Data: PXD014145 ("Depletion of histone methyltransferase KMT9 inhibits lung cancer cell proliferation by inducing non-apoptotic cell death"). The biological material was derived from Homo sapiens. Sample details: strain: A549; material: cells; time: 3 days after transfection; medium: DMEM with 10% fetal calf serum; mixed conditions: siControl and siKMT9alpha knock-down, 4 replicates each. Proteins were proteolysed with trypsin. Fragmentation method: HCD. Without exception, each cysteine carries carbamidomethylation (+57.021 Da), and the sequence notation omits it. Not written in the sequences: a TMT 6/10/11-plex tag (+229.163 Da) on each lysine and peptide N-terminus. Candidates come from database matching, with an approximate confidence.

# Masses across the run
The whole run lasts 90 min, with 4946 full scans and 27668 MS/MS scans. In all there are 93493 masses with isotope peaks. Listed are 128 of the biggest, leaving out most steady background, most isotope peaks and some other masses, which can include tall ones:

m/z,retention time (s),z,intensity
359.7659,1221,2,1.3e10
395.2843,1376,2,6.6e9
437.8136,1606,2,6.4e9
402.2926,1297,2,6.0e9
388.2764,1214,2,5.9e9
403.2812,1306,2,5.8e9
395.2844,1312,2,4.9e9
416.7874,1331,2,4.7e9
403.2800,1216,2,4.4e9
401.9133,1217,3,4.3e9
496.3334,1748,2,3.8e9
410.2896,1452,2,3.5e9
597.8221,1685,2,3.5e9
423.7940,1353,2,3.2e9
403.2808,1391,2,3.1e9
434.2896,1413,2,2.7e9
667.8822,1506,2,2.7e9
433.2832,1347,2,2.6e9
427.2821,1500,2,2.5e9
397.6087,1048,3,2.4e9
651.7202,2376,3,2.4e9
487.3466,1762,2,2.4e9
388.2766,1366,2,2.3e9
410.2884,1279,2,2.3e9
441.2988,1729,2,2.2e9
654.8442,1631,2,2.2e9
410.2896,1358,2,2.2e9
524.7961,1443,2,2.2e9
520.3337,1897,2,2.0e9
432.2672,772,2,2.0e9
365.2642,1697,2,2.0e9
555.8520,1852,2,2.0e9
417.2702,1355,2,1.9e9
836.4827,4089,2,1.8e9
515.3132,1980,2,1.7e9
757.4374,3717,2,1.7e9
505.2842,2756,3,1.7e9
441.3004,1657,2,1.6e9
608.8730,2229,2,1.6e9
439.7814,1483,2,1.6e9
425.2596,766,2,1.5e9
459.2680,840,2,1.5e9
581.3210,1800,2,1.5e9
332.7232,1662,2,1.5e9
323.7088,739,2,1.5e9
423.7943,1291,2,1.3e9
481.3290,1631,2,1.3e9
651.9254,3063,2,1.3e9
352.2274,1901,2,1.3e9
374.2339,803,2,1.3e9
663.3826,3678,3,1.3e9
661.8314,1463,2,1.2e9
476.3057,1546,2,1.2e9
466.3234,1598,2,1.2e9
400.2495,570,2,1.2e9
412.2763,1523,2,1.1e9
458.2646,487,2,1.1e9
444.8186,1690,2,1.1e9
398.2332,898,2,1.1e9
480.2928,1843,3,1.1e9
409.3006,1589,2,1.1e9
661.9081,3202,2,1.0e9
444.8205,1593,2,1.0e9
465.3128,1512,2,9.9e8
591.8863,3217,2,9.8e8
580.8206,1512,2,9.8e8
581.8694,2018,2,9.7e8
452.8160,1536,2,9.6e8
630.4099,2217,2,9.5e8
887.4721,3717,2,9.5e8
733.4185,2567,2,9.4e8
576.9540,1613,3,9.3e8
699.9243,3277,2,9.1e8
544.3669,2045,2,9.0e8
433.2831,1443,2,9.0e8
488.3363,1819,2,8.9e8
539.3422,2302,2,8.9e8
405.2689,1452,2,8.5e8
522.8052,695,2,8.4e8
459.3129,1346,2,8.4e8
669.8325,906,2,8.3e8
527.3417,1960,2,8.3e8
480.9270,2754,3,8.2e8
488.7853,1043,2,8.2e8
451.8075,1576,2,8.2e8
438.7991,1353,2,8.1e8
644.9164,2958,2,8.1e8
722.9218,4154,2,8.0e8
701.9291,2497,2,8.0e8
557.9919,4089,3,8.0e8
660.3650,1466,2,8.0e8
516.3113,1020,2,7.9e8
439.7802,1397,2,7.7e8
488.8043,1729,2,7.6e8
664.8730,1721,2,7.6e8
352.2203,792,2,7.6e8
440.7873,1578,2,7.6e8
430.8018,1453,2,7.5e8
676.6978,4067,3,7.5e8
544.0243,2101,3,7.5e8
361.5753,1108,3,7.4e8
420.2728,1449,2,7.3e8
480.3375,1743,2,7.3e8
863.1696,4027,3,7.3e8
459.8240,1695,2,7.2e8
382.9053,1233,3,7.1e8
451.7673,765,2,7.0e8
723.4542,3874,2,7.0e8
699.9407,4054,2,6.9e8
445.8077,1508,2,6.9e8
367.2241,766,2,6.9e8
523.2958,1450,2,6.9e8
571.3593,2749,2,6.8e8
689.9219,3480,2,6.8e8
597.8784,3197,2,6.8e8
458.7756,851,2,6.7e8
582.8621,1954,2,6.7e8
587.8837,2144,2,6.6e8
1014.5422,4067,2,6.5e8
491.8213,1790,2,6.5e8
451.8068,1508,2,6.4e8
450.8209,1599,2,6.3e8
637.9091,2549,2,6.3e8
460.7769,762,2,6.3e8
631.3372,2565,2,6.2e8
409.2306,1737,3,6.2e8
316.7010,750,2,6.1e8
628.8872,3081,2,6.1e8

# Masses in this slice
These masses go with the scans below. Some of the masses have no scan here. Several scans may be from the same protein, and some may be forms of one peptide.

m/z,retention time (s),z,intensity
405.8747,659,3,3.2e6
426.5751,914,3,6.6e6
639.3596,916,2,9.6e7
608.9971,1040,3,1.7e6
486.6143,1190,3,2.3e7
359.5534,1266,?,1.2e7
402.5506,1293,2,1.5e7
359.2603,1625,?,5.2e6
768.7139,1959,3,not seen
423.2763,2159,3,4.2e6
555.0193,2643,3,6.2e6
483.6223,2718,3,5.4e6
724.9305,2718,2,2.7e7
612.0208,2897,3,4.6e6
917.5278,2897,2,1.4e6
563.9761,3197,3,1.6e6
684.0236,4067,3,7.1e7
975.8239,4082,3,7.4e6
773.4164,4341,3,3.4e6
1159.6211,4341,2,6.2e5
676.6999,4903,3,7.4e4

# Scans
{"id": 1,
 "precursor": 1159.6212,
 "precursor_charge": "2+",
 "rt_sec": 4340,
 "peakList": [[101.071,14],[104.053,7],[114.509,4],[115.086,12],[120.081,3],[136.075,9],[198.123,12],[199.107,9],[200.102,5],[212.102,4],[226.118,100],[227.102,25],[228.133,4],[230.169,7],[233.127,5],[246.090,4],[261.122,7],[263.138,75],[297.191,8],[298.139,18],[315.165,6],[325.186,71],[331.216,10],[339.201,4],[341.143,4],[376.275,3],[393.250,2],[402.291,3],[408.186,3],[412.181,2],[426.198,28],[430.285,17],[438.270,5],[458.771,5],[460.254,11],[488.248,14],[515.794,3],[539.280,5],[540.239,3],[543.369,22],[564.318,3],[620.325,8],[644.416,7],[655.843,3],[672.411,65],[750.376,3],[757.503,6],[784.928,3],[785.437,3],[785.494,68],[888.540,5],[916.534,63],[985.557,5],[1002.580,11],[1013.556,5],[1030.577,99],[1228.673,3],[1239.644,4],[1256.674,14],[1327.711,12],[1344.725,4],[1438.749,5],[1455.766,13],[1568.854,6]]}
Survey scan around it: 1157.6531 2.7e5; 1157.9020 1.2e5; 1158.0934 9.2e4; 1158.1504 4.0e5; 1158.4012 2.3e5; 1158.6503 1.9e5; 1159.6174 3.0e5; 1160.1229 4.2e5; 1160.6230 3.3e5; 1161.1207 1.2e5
Rank 1: TVLELMNPEAQLPQVYPF
Probability: 0.99
Protein: Ras GTPase-activating-like protein IQGAP1 (IQGAP1, P46940)
Fragment matches:
mz,ion
101.071,imm Q
104.053,imm M
120.081,imm F
136.075,imm Y
198.123,internal-PQ-CO
199.107,internal-PE-CO
200.102,internal-AQ
212.102,internal-NP
226.118,internal-PQ
227.102,internal-PE
228.133,internal-QV
230.169,cleaved tag
233.127,internal-YP-CO
246.090,internal-MN
261.122,internal-YP
263.138,y2
298.139,internal-PEA
325.186,internal-PQV
331.216,b1
339.201,internal-QLP
341.143,internal-NPE
402.291,a2
412.181,internal-NPEA
426.198,y3
430.285,b2
438.270,internal-LPQV
488.248,internal-PQVY
539.280,internal-PEAQL
543.369,b3
644.416,a4
672.411,b4
750.376,y6
757.503,a5
785.494,b5
888.540,a6
916.534,b6
1002.580,a7
1013.556,b7-NH3
1030.577,b7
1228.673,a9
1239.644,b9-NH3
1256.674,b9
1327.711,b10
1438.749,b11-NH3
1455.766,b11
1568.854,b12

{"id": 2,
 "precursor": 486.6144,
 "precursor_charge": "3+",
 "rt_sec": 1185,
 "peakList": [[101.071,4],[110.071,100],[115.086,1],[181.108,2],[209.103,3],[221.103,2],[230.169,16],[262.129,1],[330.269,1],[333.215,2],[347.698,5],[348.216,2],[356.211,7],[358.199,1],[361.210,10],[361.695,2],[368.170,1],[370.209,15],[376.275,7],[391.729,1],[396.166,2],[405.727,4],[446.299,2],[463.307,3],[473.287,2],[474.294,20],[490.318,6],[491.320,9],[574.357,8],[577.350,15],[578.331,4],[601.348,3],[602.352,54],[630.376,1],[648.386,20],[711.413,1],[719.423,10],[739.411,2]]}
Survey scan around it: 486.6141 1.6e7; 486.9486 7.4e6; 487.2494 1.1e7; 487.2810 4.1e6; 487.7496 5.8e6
Rank 1: MLQHAASNK
Probability: 0.99
Protein: Ras GTPase-activating-like protein IQGAP1 (IQGAP1, P46940)
Fragment matches:
mz,ion
101.071,imm Q
110.071,imm H
181.108,internal-HA-CO
209.103,internal-HA
230.169,cleaved tag
333.215,a1
361.210,b1
361.695,b4-NH3^2
370.209,b4^2
376.275,y1
405.727,b5^2
446.299,a2
473.287,y2-NH3
474.294,b2
490.318,y2
574.357,a3
577.350,y3
602.352,b3
630.376,y4-H2O
648.386,y4
711.413,a4
719.423,y5
739.411,b4

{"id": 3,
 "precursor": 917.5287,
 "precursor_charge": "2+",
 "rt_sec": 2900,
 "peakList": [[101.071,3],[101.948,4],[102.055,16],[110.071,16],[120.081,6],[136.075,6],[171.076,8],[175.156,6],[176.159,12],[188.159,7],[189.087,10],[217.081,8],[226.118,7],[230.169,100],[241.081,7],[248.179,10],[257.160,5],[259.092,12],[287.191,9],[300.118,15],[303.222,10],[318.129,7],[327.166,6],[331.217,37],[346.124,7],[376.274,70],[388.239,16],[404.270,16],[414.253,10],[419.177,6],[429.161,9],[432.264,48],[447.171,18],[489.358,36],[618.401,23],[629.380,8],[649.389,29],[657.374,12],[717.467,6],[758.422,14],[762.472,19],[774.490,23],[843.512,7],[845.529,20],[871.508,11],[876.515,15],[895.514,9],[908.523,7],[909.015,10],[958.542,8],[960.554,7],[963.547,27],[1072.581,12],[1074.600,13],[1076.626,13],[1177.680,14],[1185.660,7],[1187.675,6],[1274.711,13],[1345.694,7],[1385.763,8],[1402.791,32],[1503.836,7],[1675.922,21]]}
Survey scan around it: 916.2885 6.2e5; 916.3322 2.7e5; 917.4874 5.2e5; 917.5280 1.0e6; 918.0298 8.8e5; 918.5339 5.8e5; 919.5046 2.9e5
Rank 1: TTPQTLSNLCLK
Probability: 0.99
Protein: Protein argonaute-2 (AGO2, Q9UKV8)
Fragment matches:
mz,ion
101.071,imm Q
226.118,internal-PQ
230.169,cleaved tag
303.222,a1
327.166,internal-TPQ
331.217,b1
376.274,y1
404.270,a2
414.253,b2-H2O
432.264,b2
489.358,y2
629.380,a4
649.389,y3
657.374,b4
758.422,b5
762.472,y4
843.512,a6
871.508,b6
876.515,y5
908.523,precursor-H2O^2
909.015,precursor-NH3^2
958.542,b7
963.547,y6
1072.581,b8
1076.626,y7
1177.680,y8
1185.660,b9
1345.694,b10
1385.763,y10-NH3
1402.791,y10
1503.836,y11

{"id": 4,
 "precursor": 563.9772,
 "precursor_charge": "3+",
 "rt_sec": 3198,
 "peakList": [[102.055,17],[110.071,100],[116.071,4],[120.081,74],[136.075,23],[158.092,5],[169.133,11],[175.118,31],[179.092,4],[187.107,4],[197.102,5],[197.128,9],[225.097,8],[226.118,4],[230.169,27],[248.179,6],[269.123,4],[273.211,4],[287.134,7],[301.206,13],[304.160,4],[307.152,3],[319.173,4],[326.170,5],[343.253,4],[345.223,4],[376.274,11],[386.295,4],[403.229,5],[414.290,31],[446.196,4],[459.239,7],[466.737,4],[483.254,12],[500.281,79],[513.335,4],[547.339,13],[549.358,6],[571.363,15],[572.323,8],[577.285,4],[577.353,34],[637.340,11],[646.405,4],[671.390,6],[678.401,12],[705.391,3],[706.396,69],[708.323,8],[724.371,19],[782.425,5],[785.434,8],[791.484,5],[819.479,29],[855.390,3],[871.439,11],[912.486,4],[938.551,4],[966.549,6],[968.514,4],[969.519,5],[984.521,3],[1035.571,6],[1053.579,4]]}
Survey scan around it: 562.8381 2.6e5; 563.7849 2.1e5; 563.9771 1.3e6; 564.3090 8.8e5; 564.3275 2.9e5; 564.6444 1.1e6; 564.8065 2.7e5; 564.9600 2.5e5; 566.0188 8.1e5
Rank 1: ALYELFSHPVER
Probability: 0.99
Protein: Transmembrane protein 231 (TMEM231, Q9H6L2)
Fragment matches:
mz,ion
102.055,imm E
110.071,imm H
120.081,imm F
136.075,imm Y
158.092,y1-NH3
169.133,internal-PV-CO
175.118,y1
197.102,internal-SH-CO
197.128,internal-PV
225.097,internal-SH
230.169,cleaved tag
273.211,a1
287.134,y2-NH3
301.206,b1
304.160,y2
319.173,y5^2
326.170,internal-PVE
386.295,a2
403.229,y3
414.290,b2
483.254,y4-NH3
500.281,y4
549.358,a3
577.353,b3
637.340,y5
678.401,a4
706.396,b4
724.371,y6
791.484,a5
819.479,b5
871.439,y7
938.551,a6
966.549,b6
984.521,y8
1035.571,b7-H2O
1053.579,b7

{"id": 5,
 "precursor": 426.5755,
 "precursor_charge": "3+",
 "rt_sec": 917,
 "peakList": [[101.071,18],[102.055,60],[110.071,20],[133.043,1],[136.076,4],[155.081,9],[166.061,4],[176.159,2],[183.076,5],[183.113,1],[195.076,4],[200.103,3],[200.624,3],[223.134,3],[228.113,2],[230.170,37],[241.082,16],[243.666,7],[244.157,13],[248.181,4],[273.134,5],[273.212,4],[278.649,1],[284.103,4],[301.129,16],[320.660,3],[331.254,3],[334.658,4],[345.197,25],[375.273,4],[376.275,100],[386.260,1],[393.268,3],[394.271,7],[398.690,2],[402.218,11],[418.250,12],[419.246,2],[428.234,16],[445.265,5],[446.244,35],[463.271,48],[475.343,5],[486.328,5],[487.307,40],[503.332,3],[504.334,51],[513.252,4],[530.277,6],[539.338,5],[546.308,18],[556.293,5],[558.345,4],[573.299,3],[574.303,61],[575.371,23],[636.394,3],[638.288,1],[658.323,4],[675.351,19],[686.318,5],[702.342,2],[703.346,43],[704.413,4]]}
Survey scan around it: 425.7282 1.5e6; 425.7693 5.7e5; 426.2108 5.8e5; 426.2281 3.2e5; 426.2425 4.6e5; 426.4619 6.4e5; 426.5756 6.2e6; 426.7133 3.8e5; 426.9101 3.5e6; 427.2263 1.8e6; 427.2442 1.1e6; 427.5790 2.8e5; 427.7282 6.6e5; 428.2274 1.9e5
Rank 1: DTQEAQK
Probability: 0.99
Protein: Ras GTPase-activating-like protein IQGAP1 (IQGAP1, P46940)
Fragment matches:
mz,ion
101.071,imm Q
102.055,imm E
200.103,internal-AQ
230.170,cleaved tag
244.157,y2-NH3^2
345.197,b1
376.275,y1
418.250,a2
428.234,b2-H2O
446.244,b2
487.307,y2-NH3
504.334,y2
546.308,a3
556.293,b3-H2O
558.345,y3-NH3
574.303,b3
575.371,y3
675.351,a4
686.318,b4-NH3
703.346,b4
704.413,y4

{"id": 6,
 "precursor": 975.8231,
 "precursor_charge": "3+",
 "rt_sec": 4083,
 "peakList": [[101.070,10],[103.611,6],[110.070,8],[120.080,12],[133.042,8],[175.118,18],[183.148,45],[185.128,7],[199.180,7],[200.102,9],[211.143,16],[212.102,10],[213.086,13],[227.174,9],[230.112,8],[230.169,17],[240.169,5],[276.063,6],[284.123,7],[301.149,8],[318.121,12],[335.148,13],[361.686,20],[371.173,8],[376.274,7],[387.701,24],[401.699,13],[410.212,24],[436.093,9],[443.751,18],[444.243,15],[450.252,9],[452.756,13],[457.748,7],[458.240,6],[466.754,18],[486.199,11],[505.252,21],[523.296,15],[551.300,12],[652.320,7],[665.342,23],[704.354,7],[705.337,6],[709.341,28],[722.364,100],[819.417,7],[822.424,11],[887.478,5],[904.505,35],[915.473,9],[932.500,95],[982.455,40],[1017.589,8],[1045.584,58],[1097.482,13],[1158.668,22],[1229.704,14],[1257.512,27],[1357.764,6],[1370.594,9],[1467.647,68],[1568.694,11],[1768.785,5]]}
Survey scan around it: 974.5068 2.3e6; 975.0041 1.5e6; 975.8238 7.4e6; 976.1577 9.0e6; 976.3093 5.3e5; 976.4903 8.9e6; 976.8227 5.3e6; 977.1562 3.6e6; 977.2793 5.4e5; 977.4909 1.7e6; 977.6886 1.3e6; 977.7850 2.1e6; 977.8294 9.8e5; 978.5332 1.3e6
Rank 1: GYTNGPILLAQTPICDCLGFGICR
Probability: 0.99
Protein: Polynucleotide 5'-hydroxyl-kinase NOL9 (NOL9, Q5SY16)
Fragment matches:
mz,ion
101.070,imm Q
120.080,imm F
133.042,imm C(cam)
175.118,y1
183.148,internal-PI-CO
185.128,internal-LA
199.180,internal-IL-CO
200.102,internal-AQ
211.143,internal-PI
212.102,internal-QT-H2O
227.174,internal-IL
230.112,internal-QT
230.169,cleaved tag
276.063,internal-CD
301.149,internal-AQT
318.121,y2-NH3
335.148,y2
371.173,internal-PIC
436.093,internal-CDC
450.252,b2
486.199,internal-PICD
505.252,y4
551.300,b3
652.320,y5
665.342,b4
704.354,b5-H2O
705.337,b5-NH3
709.341,y6
722.364,b5
819.417,b6
822.424,y7
904.505,a7
915.473,b7-NH3
932.500,b7
982.455,y8
1017.589,a8
1045.584,b8
1097.482,y9
1158.668,b9
1229.704,b10
1257.512,y10
1357.764,b11
1370.594,y11
1467.647,y12
1568.694,y13

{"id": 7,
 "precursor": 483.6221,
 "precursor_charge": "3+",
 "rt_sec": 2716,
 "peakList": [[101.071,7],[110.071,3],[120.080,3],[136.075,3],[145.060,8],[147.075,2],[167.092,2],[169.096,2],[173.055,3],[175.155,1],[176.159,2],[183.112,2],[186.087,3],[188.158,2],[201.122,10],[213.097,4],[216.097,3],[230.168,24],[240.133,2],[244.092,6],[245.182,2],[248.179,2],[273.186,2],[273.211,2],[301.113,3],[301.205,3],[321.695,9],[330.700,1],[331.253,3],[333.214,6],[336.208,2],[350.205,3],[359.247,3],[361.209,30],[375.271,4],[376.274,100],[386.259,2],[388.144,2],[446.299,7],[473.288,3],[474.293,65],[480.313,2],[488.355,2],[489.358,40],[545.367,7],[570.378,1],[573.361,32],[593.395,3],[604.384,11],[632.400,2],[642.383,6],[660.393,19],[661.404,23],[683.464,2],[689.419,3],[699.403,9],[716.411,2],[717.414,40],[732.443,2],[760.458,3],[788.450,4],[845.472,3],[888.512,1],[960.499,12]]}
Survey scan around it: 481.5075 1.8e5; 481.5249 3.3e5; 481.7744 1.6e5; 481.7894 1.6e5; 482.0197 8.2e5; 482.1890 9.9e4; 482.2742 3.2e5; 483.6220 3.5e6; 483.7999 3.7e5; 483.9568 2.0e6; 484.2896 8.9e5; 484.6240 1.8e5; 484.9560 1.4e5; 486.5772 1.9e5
Rank 1: MLVSGAGDIK
Probability: 0.99
Protein: T-complex protein 1 subunit zeta (CCT6A, P40227) (or a close relative)
Fragment matches:
mz,ion
145.060,internal-SG
173.055,internal-GD
186.087,internal-GAG
216.097,internal-SGA
230.168,cleaved tag
244.092,internal-AGD
245.182,y2^2
301.113,internal-GAGD
333.214,a1
359.247,y1-NH3
361.209,b1
376.274,y1
446.299,a2
474.293,b2
489.358,y2
545.367,a3
573.361,b3
604.384,y3
632.400,a4
642.383,b4-H2O
660.393,b4
661.404,y4
689.419,a5
699.403,b5-H2O
717.414,b5
732.443,y5
760.458,a6
788.450,b6
845.472,b7
960.499,b8

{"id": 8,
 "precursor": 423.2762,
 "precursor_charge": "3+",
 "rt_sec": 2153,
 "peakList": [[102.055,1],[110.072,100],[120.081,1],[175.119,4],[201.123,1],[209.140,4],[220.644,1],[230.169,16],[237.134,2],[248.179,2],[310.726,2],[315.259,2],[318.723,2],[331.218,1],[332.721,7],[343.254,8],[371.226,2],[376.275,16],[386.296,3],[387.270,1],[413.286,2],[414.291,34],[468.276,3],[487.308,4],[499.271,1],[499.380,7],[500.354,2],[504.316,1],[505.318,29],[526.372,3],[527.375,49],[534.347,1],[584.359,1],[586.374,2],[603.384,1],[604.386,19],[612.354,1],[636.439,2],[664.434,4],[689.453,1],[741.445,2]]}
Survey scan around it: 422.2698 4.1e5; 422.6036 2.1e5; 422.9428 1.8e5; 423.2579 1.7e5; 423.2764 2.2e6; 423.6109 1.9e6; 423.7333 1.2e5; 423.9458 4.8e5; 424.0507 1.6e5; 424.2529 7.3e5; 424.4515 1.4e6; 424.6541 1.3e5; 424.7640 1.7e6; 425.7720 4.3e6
Rank 1: LALHVEK
Probability: 0.99
Protein: Mediator of RNA polymerase II transcription subunit 16 (MED16, Q9Y2X0)
Fragment matches:
mz,ion
102.055,imm E
110.072,imm H
209.140,internal-HV-CO
230.169,cleaved tag
237.134,internal-HV
315.259,a1
332.721,b4^2
343.254,b1
371.226,y4^2
376.275,y1
386.296,a2
414.291,b2
487.308,y2-H2O
499.380,a3
505.318,y2
527.375,b3
586.374,y3-H2O
604.386,y3
636.439,a4
664.434,b4
741.445,y4

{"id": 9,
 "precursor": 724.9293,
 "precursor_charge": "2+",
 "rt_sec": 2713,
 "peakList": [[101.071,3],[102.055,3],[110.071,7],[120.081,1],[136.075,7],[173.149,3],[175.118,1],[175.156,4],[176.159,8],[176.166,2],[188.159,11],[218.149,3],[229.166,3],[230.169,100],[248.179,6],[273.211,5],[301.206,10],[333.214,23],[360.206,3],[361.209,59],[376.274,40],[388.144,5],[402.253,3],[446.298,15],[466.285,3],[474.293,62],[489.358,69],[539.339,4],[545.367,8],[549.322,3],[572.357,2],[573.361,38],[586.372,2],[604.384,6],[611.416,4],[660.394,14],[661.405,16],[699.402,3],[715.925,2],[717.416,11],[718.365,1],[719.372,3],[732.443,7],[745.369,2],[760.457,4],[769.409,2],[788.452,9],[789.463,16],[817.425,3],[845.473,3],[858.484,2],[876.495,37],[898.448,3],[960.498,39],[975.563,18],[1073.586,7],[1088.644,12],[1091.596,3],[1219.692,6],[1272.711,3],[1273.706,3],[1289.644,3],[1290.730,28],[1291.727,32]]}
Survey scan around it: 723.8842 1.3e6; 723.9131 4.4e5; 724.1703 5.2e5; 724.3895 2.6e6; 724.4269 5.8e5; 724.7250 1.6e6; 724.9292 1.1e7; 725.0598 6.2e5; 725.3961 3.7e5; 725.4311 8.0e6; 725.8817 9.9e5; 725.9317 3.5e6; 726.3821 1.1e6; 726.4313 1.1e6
The same neutral mass as scan 7, at another charge and at about the same time. The peaks in common include that scan's b6, b7, b8, y1, y2, y3, y4 and y5.
Rank 1: MLVSGAGDIK
Probability: 0.99
Protein: T-complex protein 1 subunit zeta (CCT6A, P40227) (or a close relative)
Fragment matches:
mz,ion
230.169,cleaved tag
333.214,a1
361.209,b1
376.274,y1
446.298,a2
474.293,b2
489.358,y2
545.367,a3
573.361,b3
586.372,y3-H2O
604.384,y3
660.394,b4
661.405,y4
699.402,b5-H2O
715.925,precursor-H2O^2
717.416,b5
732.443,y5
760.457,a6
788.452,b6
789.463,y6
845.473,b7
858.484,y7-H2O
876.495,y7
960.498,b8
975.563,y8
1073.586,b9
1088.644,y9

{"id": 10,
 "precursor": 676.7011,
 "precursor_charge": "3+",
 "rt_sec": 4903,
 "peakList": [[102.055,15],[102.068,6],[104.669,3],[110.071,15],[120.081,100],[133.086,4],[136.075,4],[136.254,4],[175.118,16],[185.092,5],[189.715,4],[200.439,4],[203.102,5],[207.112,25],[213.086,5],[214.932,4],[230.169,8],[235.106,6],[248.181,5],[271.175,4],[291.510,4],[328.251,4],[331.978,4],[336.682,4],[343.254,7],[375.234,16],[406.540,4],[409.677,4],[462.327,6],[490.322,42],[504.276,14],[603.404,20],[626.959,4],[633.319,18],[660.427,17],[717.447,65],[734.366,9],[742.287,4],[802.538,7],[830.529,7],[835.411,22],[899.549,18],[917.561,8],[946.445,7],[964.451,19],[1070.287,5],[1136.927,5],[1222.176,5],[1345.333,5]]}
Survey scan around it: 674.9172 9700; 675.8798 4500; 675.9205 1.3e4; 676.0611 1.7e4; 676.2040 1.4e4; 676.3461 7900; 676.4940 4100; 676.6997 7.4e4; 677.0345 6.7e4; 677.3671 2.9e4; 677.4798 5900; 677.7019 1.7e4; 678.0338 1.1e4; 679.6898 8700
Rank 1: LFIGGLSFETTEESLR
Probability: 0.99
Protein: Heterogeneous nuclear ribonucleoproteins A2/B1 (HNRNPA2B1, P22626)
Fragment matches:
mz,ion
102.055,imm E
120.081,imm F
175.118,y1
185.092,internal-TT-H2O
203.102,internal-TT
207.112,internal-SF-CO
230.169,cleaved tag
235.106,internal-SF
271.175,y2-NH3
343.254,b1
375.234,y3
462.327,a2
490.322,b2
504.276,y4
603.404,b3
633.319,y5
660.427,b4
717.447,b5
734.366,y6
802.538,a6
830.529,b6
835.411,y7
899.549,b7-H2O
917.561,b7
946.445,y8-H2O
964.451,y8

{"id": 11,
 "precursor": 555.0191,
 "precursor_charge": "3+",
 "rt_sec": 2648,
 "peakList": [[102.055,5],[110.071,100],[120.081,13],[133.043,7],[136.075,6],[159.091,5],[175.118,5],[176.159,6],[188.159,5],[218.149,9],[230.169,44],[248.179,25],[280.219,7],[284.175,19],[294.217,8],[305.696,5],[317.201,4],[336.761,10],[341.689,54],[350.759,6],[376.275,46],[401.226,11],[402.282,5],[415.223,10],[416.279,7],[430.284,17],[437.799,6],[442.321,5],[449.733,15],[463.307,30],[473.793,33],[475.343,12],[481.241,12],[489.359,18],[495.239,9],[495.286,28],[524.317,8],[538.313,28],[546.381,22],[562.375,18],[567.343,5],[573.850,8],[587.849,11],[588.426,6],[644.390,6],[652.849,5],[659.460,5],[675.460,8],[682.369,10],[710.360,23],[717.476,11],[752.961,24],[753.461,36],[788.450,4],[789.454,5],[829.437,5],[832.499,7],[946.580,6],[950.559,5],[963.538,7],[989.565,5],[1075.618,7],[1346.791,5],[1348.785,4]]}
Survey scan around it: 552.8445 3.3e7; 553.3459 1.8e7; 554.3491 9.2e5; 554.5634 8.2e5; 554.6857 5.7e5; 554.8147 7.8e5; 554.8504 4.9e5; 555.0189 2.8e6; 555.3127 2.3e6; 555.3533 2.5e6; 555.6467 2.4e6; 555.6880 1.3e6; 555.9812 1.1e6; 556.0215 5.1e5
Rank 1: KLMDEVIK
Probability: 0.99
Protein: Exosome complex component RRP43 (EXOSC8, Q96B26)
Fragment matches:
mz,ion
102.055,imm E
230.169,cleaved tag
294.217,b1^2
350.759,b2^2
376.275,y1
416.279,b3^2
473.793,b4^2
489.359,y2
538.313,b5^2
587.849,b6^2
588.426,y3
644.390,b7^2
717.476,y4
832.499,y5
946.580,b4
963.538,y6
1075.618,b5
Likely interfering peptide: SIHDFCLVSK/3 at m/z 555.31, with b2 430.284, y2 463.307, y3 562.375, b3 567.343, y4 675.460, b4 682.369, b5 829.437

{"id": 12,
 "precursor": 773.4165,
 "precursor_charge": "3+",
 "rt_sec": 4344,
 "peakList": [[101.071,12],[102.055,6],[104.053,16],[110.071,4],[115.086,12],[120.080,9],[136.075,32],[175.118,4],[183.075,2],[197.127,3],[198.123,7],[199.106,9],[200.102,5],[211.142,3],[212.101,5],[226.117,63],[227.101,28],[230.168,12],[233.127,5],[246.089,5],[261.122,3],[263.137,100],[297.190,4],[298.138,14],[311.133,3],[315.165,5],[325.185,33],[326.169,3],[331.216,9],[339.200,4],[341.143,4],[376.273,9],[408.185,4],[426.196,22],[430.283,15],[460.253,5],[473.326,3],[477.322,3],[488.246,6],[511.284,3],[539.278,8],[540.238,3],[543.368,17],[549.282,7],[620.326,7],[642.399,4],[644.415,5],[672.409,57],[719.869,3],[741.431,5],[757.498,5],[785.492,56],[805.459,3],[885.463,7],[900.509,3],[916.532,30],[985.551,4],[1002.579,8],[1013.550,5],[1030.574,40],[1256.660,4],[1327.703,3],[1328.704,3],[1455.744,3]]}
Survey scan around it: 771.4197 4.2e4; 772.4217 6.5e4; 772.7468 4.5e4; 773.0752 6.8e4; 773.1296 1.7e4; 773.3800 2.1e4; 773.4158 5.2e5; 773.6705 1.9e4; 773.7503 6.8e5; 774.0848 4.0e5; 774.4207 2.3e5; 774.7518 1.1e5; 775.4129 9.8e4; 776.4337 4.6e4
The same neutral mass as scan 1, at another charge and at about the same time. Shared peaks include scan 1's b4, b5, b6, b7, b9, b10, y2 and y3.
Rank 1: TVLELMNPEAQLPQVYPF
Probability: 0.99
Protein: Ras GTPase-activating-like protein IQGAP1 (IQGAP1, P46940)
Fragment matches:
mz,ion
101.071,imm Q
102.055,imm E
104.053,imm M
120.080,imm F
136.075,imm Y
198.123,internal-PQ-CO
199.106,internal-PE-CO
200.102,internal-AQ
211.142,internal-LP
212.101,internal-NP
226.117,internal-PQ
227.101,internal-PE
230.168,cleaved tag
233.127,internal-YP-CO
246.089,internal-MN
261.122,internal-YP
263.137,y2
298.138,internal-PEA
325.185,internal-PQV
331.216,b1
339.200,internal-QLP
341.143,internal-NPE
426.196,y3
430.283,b2
488.246,internal-PQVY
539.278,internal-PEAQL
543.368,b3
644.415,a4
672.409,b4
757.498,a5
785.492,b5
916.532,b6
1002.579,a7
1013.550,b7-NH3
1030.574,b7
1256.660,b9
1327.703,b10
1328.704,b10 iso1

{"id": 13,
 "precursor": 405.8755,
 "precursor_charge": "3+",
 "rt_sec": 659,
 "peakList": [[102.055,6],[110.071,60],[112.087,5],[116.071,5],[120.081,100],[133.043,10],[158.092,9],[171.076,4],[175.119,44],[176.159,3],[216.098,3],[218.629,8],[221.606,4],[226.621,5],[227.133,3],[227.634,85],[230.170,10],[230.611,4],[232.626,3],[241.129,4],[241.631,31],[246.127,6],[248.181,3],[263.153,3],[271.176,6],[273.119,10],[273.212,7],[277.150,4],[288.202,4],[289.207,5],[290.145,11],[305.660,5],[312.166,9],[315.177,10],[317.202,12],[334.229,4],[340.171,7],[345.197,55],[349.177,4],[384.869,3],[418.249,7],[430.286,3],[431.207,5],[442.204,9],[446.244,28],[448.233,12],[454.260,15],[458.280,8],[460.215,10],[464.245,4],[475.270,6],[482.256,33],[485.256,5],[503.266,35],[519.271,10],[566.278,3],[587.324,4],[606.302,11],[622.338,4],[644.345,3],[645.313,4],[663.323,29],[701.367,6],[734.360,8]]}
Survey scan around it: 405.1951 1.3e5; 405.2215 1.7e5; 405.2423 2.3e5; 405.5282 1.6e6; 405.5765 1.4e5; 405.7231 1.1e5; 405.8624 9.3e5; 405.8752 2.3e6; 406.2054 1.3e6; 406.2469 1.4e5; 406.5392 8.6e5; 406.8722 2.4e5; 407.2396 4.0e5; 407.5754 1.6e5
Rank 1: DHAGSACLR
Probability: 0.99
Protein: DNA-directed RNA polymerase III subunit RPC1 (POLR3A, O14802)
Fragment matches:
mz,ion
110.071,imm H
112.087,imm R-NH3
133.043,imm C(cam)
158.092,y1-NH3
175.119,y1
216.098,internal-AGS
230.170,cleaved tag
232.626,b2-H2O^2
241.631,b2^2
271.176,y2-NH3
277.150,b3^2
288.202,y2
305.660,b4^2
317.202,a1
340.171,b5-H2O^2
345.197,b1
349.177,b5^2
431.207,y3-NH3
448.233,y3
454.260,a2
464.245,b2-H2O
482.256,b2
519.271,y4
606.302,y5
645.313,y6-H2O
663.323,y6
734.360,y7

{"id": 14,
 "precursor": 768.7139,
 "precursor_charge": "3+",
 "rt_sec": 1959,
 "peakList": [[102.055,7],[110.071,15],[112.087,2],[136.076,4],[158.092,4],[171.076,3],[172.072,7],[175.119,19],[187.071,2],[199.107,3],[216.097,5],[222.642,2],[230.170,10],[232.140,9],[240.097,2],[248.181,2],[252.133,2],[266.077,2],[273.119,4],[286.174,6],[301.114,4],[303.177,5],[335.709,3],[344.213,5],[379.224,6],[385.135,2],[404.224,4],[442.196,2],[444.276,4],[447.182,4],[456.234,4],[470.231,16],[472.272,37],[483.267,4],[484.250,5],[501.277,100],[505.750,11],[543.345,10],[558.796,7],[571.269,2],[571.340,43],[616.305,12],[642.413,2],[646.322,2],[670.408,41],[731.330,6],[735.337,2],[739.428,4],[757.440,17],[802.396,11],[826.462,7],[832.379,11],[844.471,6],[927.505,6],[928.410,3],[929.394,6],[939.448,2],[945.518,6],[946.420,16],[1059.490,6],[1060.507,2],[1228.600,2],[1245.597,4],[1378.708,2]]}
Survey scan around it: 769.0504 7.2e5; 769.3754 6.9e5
Rank 1: NQVVSSTNGELNTDDPTAGR
Probability: 0.99
Protein: Isoform 3 of Casein kinase I isoform gamma-3 (CSNK1G3, Q9Y6M4-3) (or a close relative)
Fragment matches:
mz,ion
102.055,imm E
112.087,imm R-NH3
158.092,y1-NH3
172.072,internal-NG
175.119,y1
187.071,internal-GE
199.107,internal-PT
216.097,internal-TN
230.170,cleaved tag
232.140,y2
273.119,internal-TNG
286.174,internal-VVS
301.114,internal-NGE
303.177,y3
344.213,b1
404.224,y4
444.276,a2
472.272,b2
483.267,y5-H2O
484.250,y5-NH3
501.277,y5
543.345,a3
571.340,b3
616.305,y6
642.413,a4
670.408,b4
731.330,y7
739.428,b5-H2O
757.440,b5
826.462,b6-H2O
832.379,y8
844.471,b6
927.505,b7-H2O
928.410,y9-H2O
929.394,y9-NH3
945.518,b7
946.420,y9
1228.600,b10-NH3

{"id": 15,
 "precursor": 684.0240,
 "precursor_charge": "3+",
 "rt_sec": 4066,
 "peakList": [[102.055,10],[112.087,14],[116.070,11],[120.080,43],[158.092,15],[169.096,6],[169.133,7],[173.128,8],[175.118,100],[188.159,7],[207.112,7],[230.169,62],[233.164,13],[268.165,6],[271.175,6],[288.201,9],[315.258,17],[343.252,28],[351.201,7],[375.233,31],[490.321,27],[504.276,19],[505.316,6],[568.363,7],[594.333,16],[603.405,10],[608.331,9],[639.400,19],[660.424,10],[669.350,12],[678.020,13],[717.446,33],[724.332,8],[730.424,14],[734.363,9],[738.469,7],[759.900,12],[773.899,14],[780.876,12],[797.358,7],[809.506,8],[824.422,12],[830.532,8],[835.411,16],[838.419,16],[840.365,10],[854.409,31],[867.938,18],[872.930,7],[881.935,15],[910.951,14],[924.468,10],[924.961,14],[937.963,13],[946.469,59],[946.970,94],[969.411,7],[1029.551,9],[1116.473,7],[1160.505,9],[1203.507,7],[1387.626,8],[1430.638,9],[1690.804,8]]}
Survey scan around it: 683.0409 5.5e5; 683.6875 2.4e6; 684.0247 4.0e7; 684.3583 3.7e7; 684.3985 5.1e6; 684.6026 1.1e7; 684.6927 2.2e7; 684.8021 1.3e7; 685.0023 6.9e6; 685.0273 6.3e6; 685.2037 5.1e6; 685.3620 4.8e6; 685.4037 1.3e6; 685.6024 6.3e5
Compared with scan 10, the neutral mass is about 21.97 Da heavier. The peaks in common include scan 10's b4, b5, b6, y1, y3, y4, y6 and y7.
Rank 1: LFIGGLSFETTEESLR plus a sodium ion in place of a proton (+21.982 Da), site not determined
Probability: 0.90
Protein: Heterogeneous nuclear ribonucleoproteins A2/B1 (HNRNPA2B1, P22626)
Fragment matches:
mz,ion
102.055,imm E
112.087,imm R-NH3
120.080,imm F
158.092,y1-NH3
175.118,y1
230.169,cleaved tag
271.175,y2-NH3
288.201,y2
315.258,a1
343.252,b1
375.233,y3
490.321,b2
504.276,y4
603.405,b3
660.424,b4
678.020,precursor-H2O^3
717.446,b5
724.332,y13^2
734.363,y6
780.876,y14^2
830.532,b6
835.411,y7
854.409,y15^2
969.411,y8-NH3
1116.473,y9-NH3
1203.507,y10-NH3
1430.638,y13-NH3

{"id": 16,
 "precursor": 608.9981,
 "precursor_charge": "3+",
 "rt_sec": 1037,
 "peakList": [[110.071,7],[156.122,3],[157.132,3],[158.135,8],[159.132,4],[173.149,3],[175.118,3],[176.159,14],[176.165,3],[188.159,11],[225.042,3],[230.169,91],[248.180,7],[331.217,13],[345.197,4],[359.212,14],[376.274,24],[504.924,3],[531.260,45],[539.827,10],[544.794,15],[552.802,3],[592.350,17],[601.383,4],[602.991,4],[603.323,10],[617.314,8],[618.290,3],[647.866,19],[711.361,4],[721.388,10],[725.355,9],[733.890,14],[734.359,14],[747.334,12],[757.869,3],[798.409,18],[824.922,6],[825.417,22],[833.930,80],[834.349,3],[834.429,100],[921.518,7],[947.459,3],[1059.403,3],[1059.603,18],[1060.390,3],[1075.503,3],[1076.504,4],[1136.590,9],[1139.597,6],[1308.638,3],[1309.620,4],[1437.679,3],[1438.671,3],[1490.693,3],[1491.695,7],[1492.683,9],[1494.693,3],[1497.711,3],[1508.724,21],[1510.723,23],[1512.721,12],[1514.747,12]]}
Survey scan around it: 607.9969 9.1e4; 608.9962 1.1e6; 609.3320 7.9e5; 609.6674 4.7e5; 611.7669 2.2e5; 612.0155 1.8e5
Rank 1: EGDSEKESEK
Probability: 0.99
Protein: SWI/SNF complex subunit SMARCC2 (SMARCC2, Q8TAQ2)
Fragment matches:
mz,ion
230.169,cleaved tag
331.217,a1
359.212,b1
376.274,y1
531.260,b3
539.827,y5^2
552.802,b6^2
592.350,y3
602.991,precursor-H2O^3
603.323,precursor-NH3^3
617.314,b7^2
618.290,b4
647.866,y7^2
721.388,y4
725.355,b9^2
733.890,y9^2
747.334,b5

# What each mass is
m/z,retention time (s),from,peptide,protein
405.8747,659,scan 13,DHAGSACLR,POLR3A
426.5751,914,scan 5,DTQEAQK,IQGAP1
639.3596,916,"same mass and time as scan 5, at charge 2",DTQEAQK,IQGAP1
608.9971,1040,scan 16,EGDSEKESEK,SMARCC2
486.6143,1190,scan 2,MLQHAASNK,IQGAP1
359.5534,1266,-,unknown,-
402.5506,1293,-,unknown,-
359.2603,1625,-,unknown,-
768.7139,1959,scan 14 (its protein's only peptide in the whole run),NQVVSSTNGELNTDDPTAGR,CSNK1G3 (or a close relative) (rests on one peptide)
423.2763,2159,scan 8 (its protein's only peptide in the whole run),LALHVEK,MED16 (rests on one peptide)
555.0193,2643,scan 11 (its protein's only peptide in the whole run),KLMDEVIK,EXOSC8 (rests on one peptide)
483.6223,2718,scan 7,MLVSGAGDIK,CCT6A (or a close relative)
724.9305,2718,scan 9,MLVSGAGDIK,CCT6A (or a close relative)
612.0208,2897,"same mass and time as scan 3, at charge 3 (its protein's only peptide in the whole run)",TTPQTLSNLCLK,AGO2 (rests on one peptide)
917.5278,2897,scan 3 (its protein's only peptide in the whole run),TTPQTLSNLCLK,AGO2 (rests on one peptide)
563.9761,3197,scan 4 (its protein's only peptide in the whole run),ALYELFSHPVER,TMEM231 (rests on one peptide)
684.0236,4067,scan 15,"LFIGGLSFETTEESLR, carrying a sodium ion in place of a proton (+21.982 Da) at an undetermined site",HNRNPA2B1
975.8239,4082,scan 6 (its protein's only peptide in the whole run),GYTNGPILLAQTPICDCLGFGICR,NOL9 (rests on one peptide)
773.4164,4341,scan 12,TVLELMNPEAQLPQVYPF,IQGAP1
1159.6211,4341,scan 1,TVLELMNPEAQLPQVYPF,IQGAP1
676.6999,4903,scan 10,LFIGGLSFETTEESLR,HNRNPA2B1

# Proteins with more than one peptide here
- Scans 1, 2, 5 and 12: 3 peptides of Ras GTPase-activating-like protein IQGAP1 (IQGAP1, P46940). These scans cover residues 407-424, 616-622 and 1231-1239 of its 1657 residues.